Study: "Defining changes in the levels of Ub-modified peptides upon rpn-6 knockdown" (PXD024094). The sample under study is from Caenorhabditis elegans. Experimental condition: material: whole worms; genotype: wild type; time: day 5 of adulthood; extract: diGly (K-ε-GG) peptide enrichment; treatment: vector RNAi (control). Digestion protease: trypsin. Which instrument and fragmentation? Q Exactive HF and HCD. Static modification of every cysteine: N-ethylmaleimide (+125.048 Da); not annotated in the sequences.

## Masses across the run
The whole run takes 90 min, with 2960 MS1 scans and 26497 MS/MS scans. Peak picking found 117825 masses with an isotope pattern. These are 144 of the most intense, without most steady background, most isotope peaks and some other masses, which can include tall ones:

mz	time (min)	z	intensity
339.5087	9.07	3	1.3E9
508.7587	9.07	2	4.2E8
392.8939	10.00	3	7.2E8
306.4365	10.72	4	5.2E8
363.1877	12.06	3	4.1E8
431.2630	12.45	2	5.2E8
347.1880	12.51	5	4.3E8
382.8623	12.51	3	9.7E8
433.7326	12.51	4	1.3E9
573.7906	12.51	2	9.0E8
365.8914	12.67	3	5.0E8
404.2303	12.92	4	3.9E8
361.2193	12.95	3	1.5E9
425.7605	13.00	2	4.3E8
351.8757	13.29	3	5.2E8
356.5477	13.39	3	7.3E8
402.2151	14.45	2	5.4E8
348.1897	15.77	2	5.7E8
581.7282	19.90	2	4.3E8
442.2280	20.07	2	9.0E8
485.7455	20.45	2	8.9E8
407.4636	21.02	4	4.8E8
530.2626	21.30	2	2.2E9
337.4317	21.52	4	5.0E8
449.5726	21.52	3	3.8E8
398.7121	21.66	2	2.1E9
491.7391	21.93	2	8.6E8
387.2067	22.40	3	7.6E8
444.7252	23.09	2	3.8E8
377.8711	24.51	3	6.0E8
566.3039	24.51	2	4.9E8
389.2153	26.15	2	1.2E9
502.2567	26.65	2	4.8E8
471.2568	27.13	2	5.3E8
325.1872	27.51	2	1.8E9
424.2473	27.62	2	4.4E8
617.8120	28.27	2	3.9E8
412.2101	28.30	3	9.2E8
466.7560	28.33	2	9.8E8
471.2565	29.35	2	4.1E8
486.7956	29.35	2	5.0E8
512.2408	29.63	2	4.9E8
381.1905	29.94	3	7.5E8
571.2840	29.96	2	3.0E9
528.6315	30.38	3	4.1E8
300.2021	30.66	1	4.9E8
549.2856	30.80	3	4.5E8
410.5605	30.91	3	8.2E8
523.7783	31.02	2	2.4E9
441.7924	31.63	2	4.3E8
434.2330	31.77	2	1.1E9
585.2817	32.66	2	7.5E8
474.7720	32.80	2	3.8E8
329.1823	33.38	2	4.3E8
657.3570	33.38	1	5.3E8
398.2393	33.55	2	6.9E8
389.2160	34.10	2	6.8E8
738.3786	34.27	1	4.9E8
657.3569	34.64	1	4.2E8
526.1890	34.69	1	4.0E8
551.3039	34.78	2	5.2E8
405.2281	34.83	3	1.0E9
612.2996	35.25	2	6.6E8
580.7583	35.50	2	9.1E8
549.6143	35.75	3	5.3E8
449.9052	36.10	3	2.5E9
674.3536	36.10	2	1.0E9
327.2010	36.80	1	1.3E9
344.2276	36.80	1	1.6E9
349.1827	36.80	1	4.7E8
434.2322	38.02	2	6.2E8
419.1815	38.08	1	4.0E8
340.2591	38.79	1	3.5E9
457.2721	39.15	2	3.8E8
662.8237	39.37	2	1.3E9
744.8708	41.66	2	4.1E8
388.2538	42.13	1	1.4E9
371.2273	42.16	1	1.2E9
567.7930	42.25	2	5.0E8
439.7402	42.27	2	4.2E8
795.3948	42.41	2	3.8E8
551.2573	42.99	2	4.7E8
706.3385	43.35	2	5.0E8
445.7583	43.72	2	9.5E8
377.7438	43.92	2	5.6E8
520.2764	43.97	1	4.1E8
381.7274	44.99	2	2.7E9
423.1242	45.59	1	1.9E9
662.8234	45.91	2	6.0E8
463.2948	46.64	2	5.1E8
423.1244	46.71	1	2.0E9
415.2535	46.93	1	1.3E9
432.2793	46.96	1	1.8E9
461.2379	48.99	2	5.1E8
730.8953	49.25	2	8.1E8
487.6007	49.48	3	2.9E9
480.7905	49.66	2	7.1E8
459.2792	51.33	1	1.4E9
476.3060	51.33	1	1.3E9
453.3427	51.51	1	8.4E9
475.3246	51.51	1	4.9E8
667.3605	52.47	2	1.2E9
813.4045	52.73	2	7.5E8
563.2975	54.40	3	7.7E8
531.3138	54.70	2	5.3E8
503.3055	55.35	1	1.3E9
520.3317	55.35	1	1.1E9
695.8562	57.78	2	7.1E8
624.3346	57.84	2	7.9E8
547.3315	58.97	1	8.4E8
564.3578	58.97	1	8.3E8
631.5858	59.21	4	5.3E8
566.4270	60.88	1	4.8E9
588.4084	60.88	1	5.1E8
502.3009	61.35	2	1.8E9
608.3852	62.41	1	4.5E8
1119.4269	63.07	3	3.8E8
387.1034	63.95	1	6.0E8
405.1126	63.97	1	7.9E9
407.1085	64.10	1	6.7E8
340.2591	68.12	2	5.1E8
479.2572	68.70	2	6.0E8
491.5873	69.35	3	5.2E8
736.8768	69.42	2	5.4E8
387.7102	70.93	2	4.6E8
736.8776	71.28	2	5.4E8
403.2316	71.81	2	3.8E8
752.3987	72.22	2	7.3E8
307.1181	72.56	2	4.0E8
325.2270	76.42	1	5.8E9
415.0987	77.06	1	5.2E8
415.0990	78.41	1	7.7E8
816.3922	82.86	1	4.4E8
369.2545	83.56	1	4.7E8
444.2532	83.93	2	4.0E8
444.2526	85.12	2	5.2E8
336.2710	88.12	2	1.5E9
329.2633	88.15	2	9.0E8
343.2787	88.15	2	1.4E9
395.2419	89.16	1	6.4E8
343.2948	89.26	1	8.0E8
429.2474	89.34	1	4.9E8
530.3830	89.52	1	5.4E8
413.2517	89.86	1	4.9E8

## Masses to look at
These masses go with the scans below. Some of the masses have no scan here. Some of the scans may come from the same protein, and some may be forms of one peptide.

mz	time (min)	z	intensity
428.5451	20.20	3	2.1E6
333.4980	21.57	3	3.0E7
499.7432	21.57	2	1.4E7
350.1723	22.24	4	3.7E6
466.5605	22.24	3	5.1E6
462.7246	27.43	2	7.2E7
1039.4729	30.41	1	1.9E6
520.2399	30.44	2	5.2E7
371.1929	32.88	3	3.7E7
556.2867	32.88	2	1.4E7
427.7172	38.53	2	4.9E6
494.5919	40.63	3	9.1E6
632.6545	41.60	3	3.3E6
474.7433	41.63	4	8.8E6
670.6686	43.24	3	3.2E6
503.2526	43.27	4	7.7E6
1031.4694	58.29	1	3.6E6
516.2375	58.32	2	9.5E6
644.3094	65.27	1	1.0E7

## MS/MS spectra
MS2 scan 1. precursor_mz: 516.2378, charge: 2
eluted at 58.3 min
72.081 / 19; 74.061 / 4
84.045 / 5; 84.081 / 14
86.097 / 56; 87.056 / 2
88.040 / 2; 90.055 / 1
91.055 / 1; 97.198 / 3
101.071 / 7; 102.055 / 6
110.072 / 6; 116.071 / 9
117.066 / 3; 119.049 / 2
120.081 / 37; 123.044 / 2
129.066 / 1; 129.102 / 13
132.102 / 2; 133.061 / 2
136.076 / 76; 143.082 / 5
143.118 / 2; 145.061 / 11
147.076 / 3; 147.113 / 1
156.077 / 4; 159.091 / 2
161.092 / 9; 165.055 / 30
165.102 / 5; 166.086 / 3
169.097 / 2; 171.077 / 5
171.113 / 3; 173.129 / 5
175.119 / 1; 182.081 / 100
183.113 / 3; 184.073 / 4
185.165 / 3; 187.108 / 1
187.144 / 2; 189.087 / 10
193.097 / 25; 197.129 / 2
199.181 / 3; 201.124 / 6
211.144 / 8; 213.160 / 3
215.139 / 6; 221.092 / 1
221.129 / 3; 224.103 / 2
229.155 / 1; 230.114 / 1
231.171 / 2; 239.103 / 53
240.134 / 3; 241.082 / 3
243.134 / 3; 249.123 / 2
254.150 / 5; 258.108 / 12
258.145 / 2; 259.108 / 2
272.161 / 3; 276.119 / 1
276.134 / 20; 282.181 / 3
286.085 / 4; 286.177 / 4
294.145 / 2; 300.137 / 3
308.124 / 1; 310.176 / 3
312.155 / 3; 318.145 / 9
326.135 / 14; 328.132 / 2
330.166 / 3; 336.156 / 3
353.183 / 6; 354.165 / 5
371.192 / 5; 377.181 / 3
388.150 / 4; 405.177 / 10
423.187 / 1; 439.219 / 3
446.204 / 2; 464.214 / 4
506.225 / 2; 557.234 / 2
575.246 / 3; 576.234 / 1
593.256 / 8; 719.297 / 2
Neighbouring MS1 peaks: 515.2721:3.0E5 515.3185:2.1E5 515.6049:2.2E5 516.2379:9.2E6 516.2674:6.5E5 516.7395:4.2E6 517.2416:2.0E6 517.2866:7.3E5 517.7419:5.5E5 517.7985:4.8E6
Suggested sequence: STFQELSGY (high)
Explained peaks: y1 = 182.081 | Y immonium = 136.076 | L/I immonium = 86.097 | y2 = 239.103 | F immonium = 120.081 | int(FQ) = 276.134 | y3 = 326.135 | int(QE) = 258.108 | int(SG) = 145.061 | int(FQE) = 405.177 | b2 = 189.087 | b3-H2O = 318.145 | a2 = 161.092 | b5 = 593.256 | Q immonium = 101.071 | int(LS) = 201.124 | int(EL-CO) = 215.139 | int(QEL-H2O) = 353.183 | E immonium = 102.055 | E-H2O immonium = 84.045 | int(QEL) = 371.192 | int(LS-CO) = 173.129 | b2-H2O = 171.077 | b4 = 464.214 | T immonium = 74.061 | int(TFQ) = 377.181 | int(SG-CO) = 117.066 | int(LSG-H2O) = 240.134 | int(EL) = 243.134 | b5-H2O = 575.246 | b3 = 336.156 | int(ELS-H2O) = 312.155 | int(TF-CO) = 221.129 | int(LS-H2O) = 183.113 | int(ELS) = 330.166 | y4 = 439.219 | b4-H2O = 446.204 | int(LSG) = 258.145 | int(TFQE) = 506.225 | int(TF) = 249.123 | b5-NH3 = 576.234 | int(QE-CO) = 230.114 | y3-H2O = 308.124 | y2-H2O = 221.092

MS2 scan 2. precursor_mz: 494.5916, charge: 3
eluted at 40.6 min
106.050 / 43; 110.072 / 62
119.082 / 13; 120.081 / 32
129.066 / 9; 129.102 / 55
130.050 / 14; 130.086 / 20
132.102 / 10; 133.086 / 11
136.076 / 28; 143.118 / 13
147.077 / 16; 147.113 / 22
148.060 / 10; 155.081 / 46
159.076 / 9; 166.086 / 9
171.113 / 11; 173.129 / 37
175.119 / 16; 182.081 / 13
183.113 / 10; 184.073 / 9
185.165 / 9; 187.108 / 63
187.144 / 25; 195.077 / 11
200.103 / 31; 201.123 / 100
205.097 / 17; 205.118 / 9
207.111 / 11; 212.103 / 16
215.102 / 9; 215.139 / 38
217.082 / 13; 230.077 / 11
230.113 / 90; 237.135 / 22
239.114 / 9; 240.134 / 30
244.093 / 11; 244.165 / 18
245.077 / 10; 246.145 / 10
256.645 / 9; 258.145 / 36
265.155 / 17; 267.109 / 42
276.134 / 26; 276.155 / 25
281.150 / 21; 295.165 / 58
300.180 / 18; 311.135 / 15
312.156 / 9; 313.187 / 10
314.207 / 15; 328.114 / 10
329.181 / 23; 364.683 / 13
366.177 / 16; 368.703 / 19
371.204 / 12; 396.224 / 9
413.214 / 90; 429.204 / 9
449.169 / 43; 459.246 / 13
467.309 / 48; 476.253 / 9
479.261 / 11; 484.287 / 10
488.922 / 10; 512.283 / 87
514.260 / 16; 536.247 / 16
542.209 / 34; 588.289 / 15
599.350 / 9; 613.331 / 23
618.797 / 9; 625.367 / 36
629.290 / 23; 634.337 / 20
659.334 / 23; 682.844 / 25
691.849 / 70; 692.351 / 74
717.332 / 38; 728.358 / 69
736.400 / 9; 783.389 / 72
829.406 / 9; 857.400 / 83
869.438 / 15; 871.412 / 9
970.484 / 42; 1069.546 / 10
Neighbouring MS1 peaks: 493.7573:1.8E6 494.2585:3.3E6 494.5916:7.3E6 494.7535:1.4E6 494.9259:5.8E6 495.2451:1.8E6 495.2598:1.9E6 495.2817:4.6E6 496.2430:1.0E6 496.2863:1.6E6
Suggested sequence: VDRLEDELVHEK (high)
Explained peaks: y3 = 413.214 | y4 = 512.283 | b7 = 857.400 | y11²⁺ isotope = 692.351 | y11²⁺ = 691.849 | b6 = 728.358 | a2 = 187.108 | H immonium = 110.072 | y1-H2O = 129.102 | b8 = 970.484 | y2-H2O = 258.145 | y5 = 625.367 | y2 = 276.155 | y11-H2O²⁺ = 682.844 | b5 = 613.331 | y1 = 147.113 | y1-NH3 = 130.086 | y10²⁺ = 634.337 | y6-H2O²⁺ = 368.703 | int(VHE) = 366.177 | int(DRLE) = 514.260 | y7 = 869.438 | b6²⁺ = 364.683 | b3 = 371.204 | y3²⁺ = 207.111 | int(ELVH) = 479.261 | b9 = 1069.546 | y5²⁺ = 313.187 | b4 = 484.287 | y4²⁺ = 256.645 | b2 = 215.102 | y6-H2O = 736.400 | a7 = 829.406 | b7²⁺ = 429.204

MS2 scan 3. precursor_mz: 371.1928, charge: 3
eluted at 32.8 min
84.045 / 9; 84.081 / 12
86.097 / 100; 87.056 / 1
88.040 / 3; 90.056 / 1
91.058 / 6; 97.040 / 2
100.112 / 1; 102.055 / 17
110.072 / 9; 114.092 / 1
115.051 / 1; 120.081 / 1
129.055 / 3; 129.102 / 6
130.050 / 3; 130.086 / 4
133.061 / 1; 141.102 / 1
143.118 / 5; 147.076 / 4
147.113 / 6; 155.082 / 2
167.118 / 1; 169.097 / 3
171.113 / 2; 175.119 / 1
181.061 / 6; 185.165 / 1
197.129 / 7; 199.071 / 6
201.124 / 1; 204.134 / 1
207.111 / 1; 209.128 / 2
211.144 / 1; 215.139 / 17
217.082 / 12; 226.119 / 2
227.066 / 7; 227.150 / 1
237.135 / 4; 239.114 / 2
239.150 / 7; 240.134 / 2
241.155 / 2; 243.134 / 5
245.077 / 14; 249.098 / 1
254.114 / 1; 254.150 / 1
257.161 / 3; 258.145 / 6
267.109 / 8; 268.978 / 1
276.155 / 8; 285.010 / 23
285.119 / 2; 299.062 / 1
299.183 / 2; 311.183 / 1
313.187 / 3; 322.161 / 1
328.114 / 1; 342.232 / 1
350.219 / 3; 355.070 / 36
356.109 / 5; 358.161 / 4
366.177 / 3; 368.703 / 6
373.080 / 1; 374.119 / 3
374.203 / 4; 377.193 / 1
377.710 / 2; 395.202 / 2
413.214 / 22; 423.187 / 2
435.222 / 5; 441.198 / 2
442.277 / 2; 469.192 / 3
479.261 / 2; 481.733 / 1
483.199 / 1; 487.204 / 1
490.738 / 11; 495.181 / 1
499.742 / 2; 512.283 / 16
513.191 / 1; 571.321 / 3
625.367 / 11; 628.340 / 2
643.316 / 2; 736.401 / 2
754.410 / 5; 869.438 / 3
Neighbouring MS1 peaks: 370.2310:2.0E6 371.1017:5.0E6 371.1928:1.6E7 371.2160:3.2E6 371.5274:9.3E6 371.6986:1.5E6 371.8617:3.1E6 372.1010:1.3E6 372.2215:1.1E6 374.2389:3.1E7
Compared with scan 2, the neutral mass is about 370.20 Da lighter. Recurring here: scan 2's y1, y2, y3, y3²⁺, y4, y5, y5²⁺ and y7. Shifted by that mass: scan 2's b5 to 243.134 (b2 here), b6 to 358.161 (b3 here), b7 to 487.204 (b4 here).
Suggested sequence: LEDELVHEK (high)
Explained peaks: L/I immonium = 86.097 | y3 = 413.214 | a2 = 215.139 | E immonium = 102.055 | y4 = 512.283 | int(ED) = 245.077 | int(ED-CO) = 217.082 | K-NH3 immonium = 84.081 | y5 = 625.367 | y8-H2O²⁺ = 490.738 | E-H2O immonium = 84.045 | H immonium = 110.072 | int(HE) = 267.109 | y2 = 276.155 | int(ED-H2O) = 227.066 | y6-H2O²⁺ = 368.703 | y1-H2O = 129.102 | y2-H2O = 258.145 | y1 = 147.113 | b2 = 243.134 | int(EDE-H2O) = 356.109 | y6 = 754.410 | y7²⁺ = 435.222 | y1-NH3 = 130.086 | int(VH) = 237.135 | b3 = 358.161 | int(VHE) = 366.177 | int(EDE) = 374.119 | y7 = 869.438 | int(LVH) = 350.219 | y5²⁺ = 313.187 | D immonium = 88.040 | b4-H2O = 469.192 | int(ELVH) = 479.261 | y3-H2O = 395.202 | y8²⁺ = 499.742 | y6-H2O = 736.401 | y6²⁺ = 377.710 | int(HE-CO) = 239.114 | int(HE-H2O) = 249.098 | y3²⁺ = 207.111 | b4 = 487.204

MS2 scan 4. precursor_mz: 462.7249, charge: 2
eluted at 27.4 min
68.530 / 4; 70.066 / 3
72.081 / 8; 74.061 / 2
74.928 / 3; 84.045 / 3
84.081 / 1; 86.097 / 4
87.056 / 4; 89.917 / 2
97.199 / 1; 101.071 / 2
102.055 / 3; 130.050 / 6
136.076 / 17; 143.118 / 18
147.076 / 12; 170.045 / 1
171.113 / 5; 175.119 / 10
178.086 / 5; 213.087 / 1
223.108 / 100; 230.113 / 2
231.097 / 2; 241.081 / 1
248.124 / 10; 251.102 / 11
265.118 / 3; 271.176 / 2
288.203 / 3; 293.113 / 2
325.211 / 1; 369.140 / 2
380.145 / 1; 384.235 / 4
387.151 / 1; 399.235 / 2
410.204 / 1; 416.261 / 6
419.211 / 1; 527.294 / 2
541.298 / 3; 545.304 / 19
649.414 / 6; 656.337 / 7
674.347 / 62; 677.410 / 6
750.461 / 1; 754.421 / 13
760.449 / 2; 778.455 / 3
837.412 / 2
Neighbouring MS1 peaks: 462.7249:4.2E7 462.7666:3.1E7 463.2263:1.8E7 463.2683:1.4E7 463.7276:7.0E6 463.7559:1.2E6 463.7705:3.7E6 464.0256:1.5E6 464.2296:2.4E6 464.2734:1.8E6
Suggested sequence: SYEEQIR (high)
Explained peaks: a2 = 223.108 | y5 = 674.347 | y4 = 545.304 | Y immonium = 136.076 | b2 = 251.102 | y1 = 175.119 | y5-H2O = 656.337 | y3 = 416.261 | L/I immonium = 86.097 | y2 = 288.203 | E-H2O immonium = 84.045 | int(YE-CO) = 265.118 | E immonium = 102.055 | Q immonium = 101.071 | y6 = 837.412 | int(EEQ-H2O) = 369.140 | int(YE) = 293.113 | y2-NH3 = 271.176 | y3-NH3 = 399.235 | y4-H2O = 527.294 | int(EEQ) = 387.151 | y6²⁺ = 419.211 | b3 = 380.145 | y6-H2O²⁺ = 410.204

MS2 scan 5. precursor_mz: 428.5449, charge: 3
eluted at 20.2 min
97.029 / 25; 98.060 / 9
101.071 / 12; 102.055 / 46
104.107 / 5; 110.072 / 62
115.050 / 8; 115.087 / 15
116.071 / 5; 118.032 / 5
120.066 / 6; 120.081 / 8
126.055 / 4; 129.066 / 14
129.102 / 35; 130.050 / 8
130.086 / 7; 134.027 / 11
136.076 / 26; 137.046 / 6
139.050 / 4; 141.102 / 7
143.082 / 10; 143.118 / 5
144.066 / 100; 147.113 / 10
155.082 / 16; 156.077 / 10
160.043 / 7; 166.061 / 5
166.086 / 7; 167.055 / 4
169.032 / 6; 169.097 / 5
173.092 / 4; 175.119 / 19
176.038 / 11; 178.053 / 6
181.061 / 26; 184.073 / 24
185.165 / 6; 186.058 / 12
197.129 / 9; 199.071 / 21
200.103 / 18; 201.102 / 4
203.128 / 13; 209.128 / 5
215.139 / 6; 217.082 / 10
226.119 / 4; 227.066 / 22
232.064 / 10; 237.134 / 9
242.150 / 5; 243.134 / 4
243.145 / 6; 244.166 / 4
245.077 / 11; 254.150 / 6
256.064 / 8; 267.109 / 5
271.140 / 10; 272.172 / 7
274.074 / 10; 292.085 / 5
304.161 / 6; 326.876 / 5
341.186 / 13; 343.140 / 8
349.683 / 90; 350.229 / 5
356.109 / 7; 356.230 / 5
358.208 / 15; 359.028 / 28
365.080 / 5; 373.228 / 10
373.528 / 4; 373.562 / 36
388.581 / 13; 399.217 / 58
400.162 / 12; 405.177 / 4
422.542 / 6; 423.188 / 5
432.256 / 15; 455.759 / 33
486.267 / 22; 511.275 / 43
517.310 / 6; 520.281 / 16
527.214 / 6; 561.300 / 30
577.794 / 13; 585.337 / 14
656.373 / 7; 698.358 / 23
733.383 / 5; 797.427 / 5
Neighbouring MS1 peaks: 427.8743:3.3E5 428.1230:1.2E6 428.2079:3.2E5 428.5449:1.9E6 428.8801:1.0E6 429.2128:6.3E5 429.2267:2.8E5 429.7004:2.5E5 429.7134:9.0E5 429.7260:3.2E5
Suggested sequence: EDELVHEKER (high)
Explained peaks: y5²⁺ = 349.683 | H immonium = 110.072 | y6²⁺ = 399.217 | a1 = 102.055 | y8-H2O²⁺ = 511.275 | y7²⁺ = 455.759 | y4 = 561.300 | y5 = 698.358 | b2-H2O = 227.066 | y1 = 175.119 | y8²⁺ = 520.281 | y3 = 432.256 | y9²⁺ = 577.794 | b2 = 245.077 | a2 = 217.082 | b3-H2O = 356.109 | y2 = 304.161 | precursor-H2O³⁺ = 422.542 | y6 = 797.427

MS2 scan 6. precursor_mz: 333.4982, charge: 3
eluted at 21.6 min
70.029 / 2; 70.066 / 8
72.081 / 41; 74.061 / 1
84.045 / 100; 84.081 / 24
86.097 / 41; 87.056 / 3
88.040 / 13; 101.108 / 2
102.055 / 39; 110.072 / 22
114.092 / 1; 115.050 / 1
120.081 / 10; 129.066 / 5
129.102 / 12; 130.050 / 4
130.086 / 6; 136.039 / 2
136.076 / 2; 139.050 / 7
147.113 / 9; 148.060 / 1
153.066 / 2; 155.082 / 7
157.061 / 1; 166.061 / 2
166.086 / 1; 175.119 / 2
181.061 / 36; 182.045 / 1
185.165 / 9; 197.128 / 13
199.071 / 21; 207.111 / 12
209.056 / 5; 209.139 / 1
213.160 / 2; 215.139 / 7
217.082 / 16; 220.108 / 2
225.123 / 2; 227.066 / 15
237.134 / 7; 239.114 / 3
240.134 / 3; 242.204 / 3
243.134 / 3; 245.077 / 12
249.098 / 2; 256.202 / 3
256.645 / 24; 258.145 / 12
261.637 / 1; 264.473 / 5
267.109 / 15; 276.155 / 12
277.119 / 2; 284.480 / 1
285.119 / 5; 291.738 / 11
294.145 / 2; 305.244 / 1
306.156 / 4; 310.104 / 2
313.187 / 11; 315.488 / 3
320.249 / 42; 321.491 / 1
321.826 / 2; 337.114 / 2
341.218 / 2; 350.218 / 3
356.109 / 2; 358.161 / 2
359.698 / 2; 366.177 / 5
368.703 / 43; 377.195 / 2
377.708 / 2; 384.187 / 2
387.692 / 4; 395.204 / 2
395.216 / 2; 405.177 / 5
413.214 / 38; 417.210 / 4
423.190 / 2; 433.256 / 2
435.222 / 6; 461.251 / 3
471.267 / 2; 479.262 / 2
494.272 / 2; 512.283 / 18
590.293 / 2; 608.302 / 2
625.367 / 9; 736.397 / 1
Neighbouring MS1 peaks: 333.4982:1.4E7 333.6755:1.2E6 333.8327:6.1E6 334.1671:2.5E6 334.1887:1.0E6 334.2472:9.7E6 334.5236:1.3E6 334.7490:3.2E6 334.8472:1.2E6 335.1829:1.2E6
Against scan 3, the neutral mass is about 113.08 Da lighter. Recurring here: that scan's y2, y3, y3²⁺, y4, y5, y5²⁺, y6²⁺ and y7²⁺. Shifted by that mass: that scan's b3 to 245.077 (b2 here).
Suggested sequence: EDELVHEK (high)
Explained peaks: E-H2O immonium = 84.045 | y6-H2O²⁺ = 368.703 | L/I immonium = 86.097 | V immonium = 72.081 | a1 = 102.055 | y3 = 413.214 | K-NH3 immonium = 84.081 | y4²⁺ = 256.645 | H immonium = 110.072 | y4 = 512.283 | a2 = 217.082 | b2-H2O = 227.066 | int(HE) = 267.109 | D immonium = 88.040 | y3²⁺ = 207.111 | y2 = 276.155 | b2 = 245.077 | y1-H2O = 129.102 | y2-H2O = 258.145 | y5²⁺ = 313.187 | y1 = 147.113 | y5 = 625.367 | int(LV-CO) = 185.165 | int(VH) = 237.134 | int(EL-CO) = 215.139 | y1-NH3 = 130.086 | y7²⁺ = 435.222 | int(VHE) = 366.177 | int(LVH) = 350.218 | int(EL) = 243.134 | int(HE-CO) = 239.114 | int(LV) = 213.160 | b3-H2O = 356.109 | int(HE-H2O) = 249.098 | y3-H2O = 395.204 | int(EL-H2O) = 225.123 | int(DEL) = 358.161 | y6²⁺ = 377.708 | int(ELVH) = 479.262 | y4-H2O = 494.272 | K immonium = 101.108 | y1²⁺ = 74.061 | y6-H2O = 736.397 | int(VH-CO) = 209.139

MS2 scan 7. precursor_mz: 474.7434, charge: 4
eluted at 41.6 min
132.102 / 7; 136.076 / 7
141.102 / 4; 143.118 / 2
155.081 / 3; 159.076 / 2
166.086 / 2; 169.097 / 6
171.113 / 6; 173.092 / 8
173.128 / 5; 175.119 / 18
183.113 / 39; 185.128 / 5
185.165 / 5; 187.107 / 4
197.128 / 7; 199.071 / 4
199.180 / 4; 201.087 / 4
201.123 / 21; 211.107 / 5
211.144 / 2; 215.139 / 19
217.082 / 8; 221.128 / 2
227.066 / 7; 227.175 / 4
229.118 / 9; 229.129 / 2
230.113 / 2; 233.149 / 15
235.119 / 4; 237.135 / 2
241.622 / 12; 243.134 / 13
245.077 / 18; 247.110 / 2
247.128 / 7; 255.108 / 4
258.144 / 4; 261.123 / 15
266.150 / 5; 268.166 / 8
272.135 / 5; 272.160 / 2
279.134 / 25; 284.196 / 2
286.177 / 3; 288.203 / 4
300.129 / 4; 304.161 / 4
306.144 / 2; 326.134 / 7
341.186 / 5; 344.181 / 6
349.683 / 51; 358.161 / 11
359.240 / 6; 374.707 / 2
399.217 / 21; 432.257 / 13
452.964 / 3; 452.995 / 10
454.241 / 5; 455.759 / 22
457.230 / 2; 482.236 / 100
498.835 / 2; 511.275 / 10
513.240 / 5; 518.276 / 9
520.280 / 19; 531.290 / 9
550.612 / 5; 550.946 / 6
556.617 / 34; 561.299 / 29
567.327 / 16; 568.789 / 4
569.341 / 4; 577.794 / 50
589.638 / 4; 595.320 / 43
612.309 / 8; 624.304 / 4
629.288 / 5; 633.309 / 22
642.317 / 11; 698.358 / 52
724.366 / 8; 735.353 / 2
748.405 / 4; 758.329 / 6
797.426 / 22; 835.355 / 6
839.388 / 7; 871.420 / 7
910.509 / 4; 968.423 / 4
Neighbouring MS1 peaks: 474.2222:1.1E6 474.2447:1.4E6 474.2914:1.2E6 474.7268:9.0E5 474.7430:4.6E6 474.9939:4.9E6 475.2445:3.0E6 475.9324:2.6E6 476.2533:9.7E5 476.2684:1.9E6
Against scan 5, this peptide measures about 612.33 Da heavier. Shared peaks include that scan's y4, y5, y5²⁺, y6, y6²⁺, y7²⁺, y8²⁺ and y9²⁺.
Suggested sequence: EVDRLEDELVHEKER (high)
Explained peaks: b4-H2O = 482.236 | y5 = 698.358 | y5²⁺ = 349.683 | y9²⁺ = 577.794 | b5-H2O = 595.320 | y13³⁺ = 556.617 | y4 = 561.299 | y10-H2O²⁺ = 633.309 | y6 = 797.426 | y7²⁺ = 455.759 | y6²⁺ = 399.217 | a2 = 201.123 | y8²⁺ = 520.280 | int(LE-CO) = 215.139 | int(ED) = 245.077 | y1 = 175.119 | int(LE) = 243.134 | y3 = 432.257 | b4-H2O²⁺ = 241.622 | int(LED) = 358.161 | y10²⁺ = 642.317 | y8-H2O²⁺ = 511.275 | b2 = 229.118 | y12³⁺ = 518.276 | b6-H2O = 724.366 | int(ED-CO) = 217.082 | b3-H2O = 326.134 | int(ED-H2O) = 227.066 | b7-H2O = 839.388 | int(DR) = 272.135 | b2-H2O = 211.107 | y14³⁺ = 589.638 | int(EK) = 258.144 | y2 = 304.161 | y7 = 910.509 | b8-H2O = 968.423 | y9-H2O²⁺ = 568.789 | int(VH) = 237.135 | int(DELV) = 457.230

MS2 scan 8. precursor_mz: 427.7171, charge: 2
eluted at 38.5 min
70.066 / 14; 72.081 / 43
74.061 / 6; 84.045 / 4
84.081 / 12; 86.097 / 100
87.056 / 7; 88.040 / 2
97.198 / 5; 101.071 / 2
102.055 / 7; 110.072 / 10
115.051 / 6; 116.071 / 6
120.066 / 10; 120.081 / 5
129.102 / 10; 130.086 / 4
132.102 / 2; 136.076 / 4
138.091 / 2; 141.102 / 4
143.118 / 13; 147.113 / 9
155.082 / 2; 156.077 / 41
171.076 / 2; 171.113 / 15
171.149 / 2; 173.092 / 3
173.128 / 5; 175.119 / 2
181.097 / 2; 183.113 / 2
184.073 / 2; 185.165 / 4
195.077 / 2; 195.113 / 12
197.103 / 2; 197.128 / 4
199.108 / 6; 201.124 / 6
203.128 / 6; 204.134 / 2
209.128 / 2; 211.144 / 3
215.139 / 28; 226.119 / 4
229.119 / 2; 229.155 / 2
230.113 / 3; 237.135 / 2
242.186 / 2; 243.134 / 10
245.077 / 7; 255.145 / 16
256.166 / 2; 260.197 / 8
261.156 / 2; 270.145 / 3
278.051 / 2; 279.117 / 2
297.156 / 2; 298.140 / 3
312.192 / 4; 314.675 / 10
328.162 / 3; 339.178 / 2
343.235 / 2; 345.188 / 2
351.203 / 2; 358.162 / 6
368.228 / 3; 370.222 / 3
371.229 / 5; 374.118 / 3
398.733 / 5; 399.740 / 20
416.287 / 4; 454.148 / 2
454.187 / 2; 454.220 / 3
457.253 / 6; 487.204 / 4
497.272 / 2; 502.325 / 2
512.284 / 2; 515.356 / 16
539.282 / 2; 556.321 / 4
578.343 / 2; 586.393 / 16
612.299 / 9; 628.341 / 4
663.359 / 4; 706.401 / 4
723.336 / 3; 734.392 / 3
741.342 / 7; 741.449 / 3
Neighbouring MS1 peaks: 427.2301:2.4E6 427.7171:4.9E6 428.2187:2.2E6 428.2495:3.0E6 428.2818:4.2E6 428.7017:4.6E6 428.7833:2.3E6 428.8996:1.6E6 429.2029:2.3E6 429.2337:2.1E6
Compared with scan 3, this peptide measures about 257.14 Da lighter. Shared peaks include that scan's b2, b3 and b4. Moved by the same mass: scan 3's y3 to 156.077 (y1 here), y4 to 255.145 (y2 here), y5 to 368.228 (y3 here), y6 to 497.272 (y4 here), y7 to 612.299 (y5 here).
Suggested sequence: LEDELVH (high)
Explained peaks: L/I immonium = 86.097 | V immonium = 72.081 | y1 = 156.077 | a2 = 215.139 | y2 = 255.145 | b2 = 243.134 | H immonium = 110.072 | y5 = 612.299 | E immonium = 102.055 | y6 = 741.342 | int(ED) = 245.077 | b3 = 358.162 | E-H2O immonium = 84.045 | b4 = 487.204 | int(EDE) = 374.118 | y3 = 368.228 | y6-H2O = 723.336 | y4 = 497.272 | D immonium = 88.040 | y2-H2O = 237.135

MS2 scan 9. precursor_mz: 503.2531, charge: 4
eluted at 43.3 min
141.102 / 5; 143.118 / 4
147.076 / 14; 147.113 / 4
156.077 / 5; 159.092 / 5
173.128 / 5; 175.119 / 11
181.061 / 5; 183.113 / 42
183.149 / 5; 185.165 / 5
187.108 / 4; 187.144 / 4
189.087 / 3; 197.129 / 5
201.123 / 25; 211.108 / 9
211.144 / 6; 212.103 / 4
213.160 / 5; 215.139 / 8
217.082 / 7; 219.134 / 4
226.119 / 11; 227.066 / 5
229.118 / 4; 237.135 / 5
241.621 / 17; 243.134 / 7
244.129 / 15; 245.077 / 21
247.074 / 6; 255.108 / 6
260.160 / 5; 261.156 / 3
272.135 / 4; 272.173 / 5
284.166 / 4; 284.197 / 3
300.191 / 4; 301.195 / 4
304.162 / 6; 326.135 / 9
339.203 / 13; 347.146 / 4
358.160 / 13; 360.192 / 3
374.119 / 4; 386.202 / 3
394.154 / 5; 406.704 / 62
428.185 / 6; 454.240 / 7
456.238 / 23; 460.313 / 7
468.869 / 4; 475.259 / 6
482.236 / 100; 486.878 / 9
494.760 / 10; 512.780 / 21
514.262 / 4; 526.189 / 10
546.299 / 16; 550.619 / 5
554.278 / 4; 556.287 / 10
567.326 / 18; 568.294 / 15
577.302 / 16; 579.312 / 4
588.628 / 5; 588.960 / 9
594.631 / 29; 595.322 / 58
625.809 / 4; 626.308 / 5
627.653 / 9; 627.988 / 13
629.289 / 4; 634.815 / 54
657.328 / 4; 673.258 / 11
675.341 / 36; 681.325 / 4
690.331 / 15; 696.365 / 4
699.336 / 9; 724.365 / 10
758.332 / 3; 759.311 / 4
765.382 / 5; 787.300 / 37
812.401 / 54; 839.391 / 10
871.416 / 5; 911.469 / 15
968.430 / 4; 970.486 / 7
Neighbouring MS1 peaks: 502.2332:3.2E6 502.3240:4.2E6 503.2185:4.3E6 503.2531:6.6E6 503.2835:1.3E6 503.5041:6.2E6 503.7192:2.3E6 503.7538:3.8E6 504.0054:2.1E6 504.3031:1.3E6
Compared with scan 7, this peptide measures about 114.04 Da heavier. The peaks in common include that scan's b2, y1 and y2. Moved by the same mass, divided by the ion's charge: scan 7's y3 to 546.299, y4 to 675.341, y5 to 812.401, y5²⁺ to 406.704, y6 to 911.469.
Suggested sequence: EVDRLEDELVHEK(gg)ER (high)
Explained peaks: b4-H2O = 482.236 | y5²⁺ = 406.704 | b5-H2O = 595.322 | y5 = 812.401 | y9²⁺ = 634.815 | y4 = 675.341 | y13³⁺ = 594.631 | a2 = 201.123 | y6²⁺ = 456.238 | y7²⁺ = 512.780 | int(ED) = 245.077 | b4-H2O²⁺ = 241.621 | y8²⁺ = 577.302 | y3 = 546.299 | y8-H2O²⁺ = 568.294 | y6 = 911.469 | y10-H2O²⁺ = 690.331 | y14³⁺ isotope = 627.988 | int(LED) = 358.160 | y1 = 175.119 | b7-H2O = 839.391 | y12³⁺ = 556.287 | b6-H2O = 724.365 | y10²⁺ = 699.336 | y14³⁺ = 627.653 | b2-H2O = 211.108 | b3-H2O = 326.135 | int(LE-CO) = 215.139 | int(ED-CO) = 217.082 | int(LE) = 243.134 | y2 = 304.162 | y9-NH3²⁺ = 626.308 | int(ED-H2O) = 227.066 | int(LV-CO) = 185.165 | int(LV) = 213.160 | int(VH) = 237.135 | int(DRLE) = 514.262 | y9-H2O²⁺ = 625.809 | int(DR) = 272.135 | y4-H2O = 657.328 | b8-H2O = 968.430 | b2 = 229.118 | int(EDE) = 374.119

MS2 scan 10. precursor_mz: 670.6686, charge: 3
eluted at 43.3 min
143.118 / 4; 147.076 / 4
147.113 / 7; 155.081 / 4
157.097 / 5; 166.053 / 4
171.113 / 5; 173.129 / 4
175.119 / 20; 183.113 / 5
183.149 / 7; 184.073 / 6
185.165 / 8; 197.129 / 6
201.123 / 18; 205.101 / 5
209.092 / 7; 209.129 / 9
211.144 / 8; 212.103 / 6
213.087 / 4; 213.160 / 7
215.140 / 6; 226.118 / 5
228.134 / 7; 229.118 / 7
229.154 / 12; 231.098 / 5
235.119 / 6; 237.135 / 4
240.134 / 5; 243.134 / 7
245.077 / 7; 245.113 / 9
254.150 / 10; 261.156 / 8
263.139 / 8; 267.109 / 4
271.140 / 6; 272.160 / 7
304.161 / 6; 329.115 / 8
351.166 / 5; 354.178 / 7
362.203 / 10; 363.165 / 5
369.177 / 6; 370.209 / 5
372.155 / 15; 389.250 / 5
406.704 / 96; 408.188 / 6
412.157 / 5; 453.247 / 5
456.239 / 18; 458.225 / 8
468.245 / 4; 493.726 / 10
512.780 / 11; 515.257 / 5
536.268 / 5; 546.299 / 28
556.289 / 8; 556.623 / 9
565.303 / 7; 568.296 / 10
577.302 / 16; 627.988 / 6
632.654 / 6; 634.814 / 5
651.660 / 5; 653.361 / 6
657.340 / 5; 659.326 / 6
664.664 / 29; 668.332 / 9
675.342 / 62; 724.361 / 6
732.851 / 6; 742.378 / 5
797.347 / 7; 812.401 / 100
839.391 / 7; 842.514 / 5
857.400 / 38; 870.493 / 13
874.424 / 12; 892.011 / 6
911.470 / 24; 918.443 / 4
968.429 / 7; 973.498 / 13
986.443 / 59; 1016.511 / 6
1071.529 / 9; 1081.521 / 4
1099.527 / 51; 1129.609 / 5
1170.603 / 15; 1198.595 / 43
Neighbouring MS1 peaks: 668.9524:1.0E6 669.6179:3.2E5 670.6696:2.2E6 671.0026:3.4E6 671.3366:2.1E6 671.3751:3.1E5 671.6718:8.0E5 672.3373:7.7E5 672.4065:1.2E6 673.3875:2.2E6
Same neutral mass as scan 9, in a different charge state and at about the same time. Recurring here: scan 9's y5, y5²⁺, y6, y6²⁺, y7²⁺, y8²⁺, y9²⁺ and y12³⁺.
Suggested sequence: EVDRLEDELVHEK(gg)ER (high)
Explained peaks: y5 = 812.401 | y5²⁺ = 406.704 | y4 = 675.342 | b8 = 986.443 | b9 = 1099.527 | b10 = 1198.595 | b7 = 857.400 | precursor-H2O³⁺ = 664.664 | y3 = 546.299 | y6 = 911.470 | y1 = 175.119 | y6²⁺ = 456.239 | a2 = 201.123 | y8²⁺ = 577.302 | a10 = 1170.603 | y7²⁺ = 512.780 | y8-H2O²⁺ = 568.296 | b8²⁺ = 493.726 | a9 = 1071.529 | b11²⁺ = 668.332 | y12³⁺ isotope = 556.623 | int(LV-CO) = 185.165 | y12³⁺ = 556.289 | b2 = 229.118 | int(ED) = 245.077 | b7-H2O = 839.391 | int(LE) = 243.134 | int(LV) = 213.160 | b8-H2O = 968.429 | b6-H2O = 724.361 | y2 = 304.161 | b12²⁺ = 732.851 | b11-H2O²⁺ = 659.326 | int(LE-CO) = 215.140 | y9²⁺ = 634.814 | b6 = 742.378 | int(VH) = 237.135 | b14²⁺ = 918.443 | int(HE) = 267.109 | b9-H2O = 1081.521

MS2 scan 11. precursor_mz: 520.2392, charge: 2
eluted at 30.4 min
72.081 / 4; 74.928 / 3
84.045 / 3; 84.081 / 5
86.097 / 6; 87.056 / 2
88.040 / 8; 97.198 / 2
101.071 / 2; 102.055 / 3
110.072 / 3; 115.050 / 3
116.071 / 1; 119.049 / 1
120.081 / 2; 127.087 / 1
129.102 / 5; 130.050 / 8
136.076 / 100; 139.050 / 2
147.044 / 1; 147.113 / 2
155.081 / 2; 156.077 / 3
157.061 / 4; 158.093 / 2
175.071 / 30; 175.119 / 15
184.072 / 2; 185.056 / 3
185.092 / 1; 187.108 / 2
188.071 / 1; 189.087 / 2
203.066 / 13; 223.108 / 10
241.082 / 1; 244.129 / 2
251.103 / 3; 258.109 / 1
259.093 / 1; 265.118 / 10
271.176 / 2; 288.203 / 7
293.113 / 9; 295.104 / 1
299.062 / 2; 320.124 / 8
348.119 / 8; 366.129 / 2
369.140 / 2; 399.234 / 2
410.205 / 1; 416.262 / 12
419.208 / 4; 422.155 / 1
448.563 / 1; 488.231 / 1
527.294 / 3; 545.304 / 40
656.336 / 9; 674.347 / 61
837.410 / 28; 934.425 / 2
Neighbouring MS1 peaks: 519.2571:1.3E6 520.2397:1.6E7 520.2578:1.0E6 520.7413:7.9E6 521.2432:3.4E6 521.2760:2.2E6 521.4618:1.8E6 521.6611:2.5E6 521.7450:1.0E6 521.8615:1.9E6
Relative to scan 4, this peptide measures about 115.03 Da heavier. The peaks in common include that scan's y1, y2, y3, y4, y5, y6 and y6²⁺. Shifted by that mass: that scan's b2 to 366.129 (b3 here).
Suggested sequence: DSYEEQIR (high)
Explained peaks: Y immonium = 136.076 | y5 = 674.347 | y4 = 545.304 | a2 = 175.071 | y6 = 837.410 | y1 = 175.119 | b2 = 203.066 | y3 = 416.262 | int(YE-CO) = 265.118 | int(SY-CO) = 223.108 | y5-H2O = 656.336 | int(YE) = 293.113 | b3-H2O = 348.119 | a1 = 88.040 | y2 = 288.203 | L/I immonium = 86.097 | y6²⁺ = 419.208 | y4-H2O = 527.294 | E-H2O immonium = 84.045 | E immonium = 102.055 | b2-H2O = 185.056 | int(SY) = 251.103 | y3-NH3 = 399.234 | b3 = 366.129 | Q immonium = 101.071 | y2-NH3 = 271.176 | y1-NH3 = 158.093 | int(YEE) = 422.155 | int(EE-H2O) = 241.082 | y6-H2O²⁺ = 410.205 | int(EQ) = 258.109 | int(EE) = 259.093

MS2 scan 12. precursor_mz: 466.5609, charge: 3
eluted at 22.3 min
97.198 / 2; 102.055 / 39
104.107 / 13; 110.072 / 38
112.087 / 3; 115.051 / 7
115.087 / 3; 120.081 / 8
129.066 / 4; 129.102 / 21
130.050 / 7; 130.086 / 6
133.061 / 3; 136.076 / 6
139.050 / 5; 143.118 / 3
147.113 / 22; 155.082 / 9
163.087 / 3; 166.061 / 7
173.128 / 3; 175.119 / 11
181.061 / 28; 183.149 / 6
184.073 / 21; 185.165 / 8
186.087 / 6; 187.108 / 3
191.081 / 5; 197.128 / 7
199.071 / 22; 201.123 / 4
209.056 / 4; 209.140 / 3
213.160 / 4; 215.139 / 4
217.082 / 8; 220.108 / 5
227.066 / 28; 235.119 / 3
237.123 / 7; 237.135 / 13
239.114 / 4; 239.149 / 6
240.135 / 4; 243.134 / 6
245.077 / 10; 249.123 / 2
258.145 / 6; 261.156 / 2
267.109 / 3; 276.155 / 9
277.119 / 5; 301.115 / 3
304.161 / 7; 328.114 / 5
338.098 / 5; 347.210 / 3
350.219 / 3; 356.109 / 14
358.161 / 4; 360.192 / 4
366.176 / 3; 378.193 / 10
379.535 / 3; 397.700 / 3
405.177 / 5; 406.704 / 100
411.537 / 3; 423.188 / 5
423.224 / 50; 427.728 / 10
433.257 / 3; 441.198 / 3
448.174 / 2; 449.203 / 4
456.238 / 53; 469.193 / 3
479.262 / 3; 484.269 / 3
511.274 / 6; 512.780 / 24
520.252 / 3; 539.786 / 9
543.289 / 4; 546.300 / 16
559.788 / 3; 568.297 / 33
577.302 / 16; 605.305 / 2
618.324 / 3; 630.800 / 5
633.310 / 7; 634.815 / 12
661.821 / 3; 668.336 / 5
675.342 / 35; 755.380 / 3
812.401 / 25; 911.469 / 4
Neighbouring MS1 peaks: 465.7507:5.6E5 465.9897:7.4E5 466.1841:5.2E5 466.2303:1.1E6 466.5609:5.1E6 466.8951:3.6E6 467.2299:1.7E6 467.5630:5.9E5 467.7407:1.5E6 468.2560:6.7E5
Against scan 5, this peptide measures about 114.05 Da heavier. Recurring here: that scan's b2, y1 and y2. Shifted by that mass, divided by the ion's charge: scan 5's y3 to 546.300, y4 to 675.342, y5 to 812.401, y5²⁺ to 406.704, y6 to 911.469.
Suggested sequence: EDELVHEK(gg)ER (high)
Explained peaks: y5²⁺ = 406.704 | y6²⁺ = 456.238 | a1 = 102.055 | H immonium = 110.072 | y4 = 675.342 | y8-H2O²⁺ = 568.297 | b2-H2O = 227.066 | y5 = 812.401 | y7²⁺ = 512.780 | y8²⁺ = 577.302 | y3 = 546.300 | b3-H2O = 356.109 | int(VH) = 237.135 | y9²⁺ = 634.815 | y1 = 175.119 | b2 = 245.077 | a2 = 217.082 | int(LV-CO) = 185.165 | y2 = 304.161 | int(EL) = 243.134 | y6 = 911.469 | int(EL-CO) = 215.139 | int(HE-CO) = 239.114 | int(LV) = 213.160 | int(DEL) = 358.161 | int(HE) = 267.109 | int(VH-CO) = 209.140 | b4-H2O = 469.193 | int(LVH) = 350.219 | y5-H2O²⁺ = 397.700 | R-NH3 immonium = 112.087 | int(VHE) = 366.176 | int(ELVH) = 479.262

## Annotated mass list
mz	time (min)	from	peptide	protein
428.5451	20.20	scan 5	EDELVHEKER	lev-11
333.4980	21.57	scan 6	EDELVHEK	lev-11
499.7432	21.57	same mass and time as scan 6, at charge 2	EDELVHEK	lev-11
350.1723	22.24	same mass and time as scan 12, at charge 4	EDELVHEK(gg)ER	lev-11
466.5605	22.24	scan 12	EDELVHEK(gg)ER	lev-11
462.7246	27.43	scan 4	SYEEQIR	lev-11
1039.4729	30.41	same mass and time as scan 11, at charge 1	DSYEEQIR	lev-11
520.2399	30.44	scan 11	DSYEEQIR	lev-11
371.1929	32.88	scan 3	LEDELVHEK	lev-11
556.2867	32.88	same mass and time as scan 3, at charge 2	LEDELVHEK	lev-11
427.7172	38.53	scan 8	LEDELVH	lev-11
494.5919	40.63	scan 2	VDRLEDELVHEK	lev-11
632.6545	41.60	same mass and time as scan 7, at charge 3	EVDRLEDELVHEKER	lev-11
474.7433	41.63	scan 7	EVDRLEDELVHEKER	lev-11
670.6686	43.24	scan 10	EVDRLEDELVHEK(gg)ER	lev-11
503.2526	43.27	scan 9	EVDRLEDELVHEK(gg)ER	lev-11
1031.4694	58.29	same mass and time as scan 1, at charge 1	STFQELSGY	lev-11
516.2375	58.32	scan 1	STFQELSGY	lev-11
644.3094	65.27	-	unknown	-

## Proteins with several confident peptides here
- Scans 1, 2, 3, 4, 5, 6, 7, 8, 9, 10, 11 and 12: 9 peptides of Tropomyosin isoforms a/b/d/f (lev-11, Q22866). These scans cover residues 219-226, 252-266 and 276-284 of its 284 residues.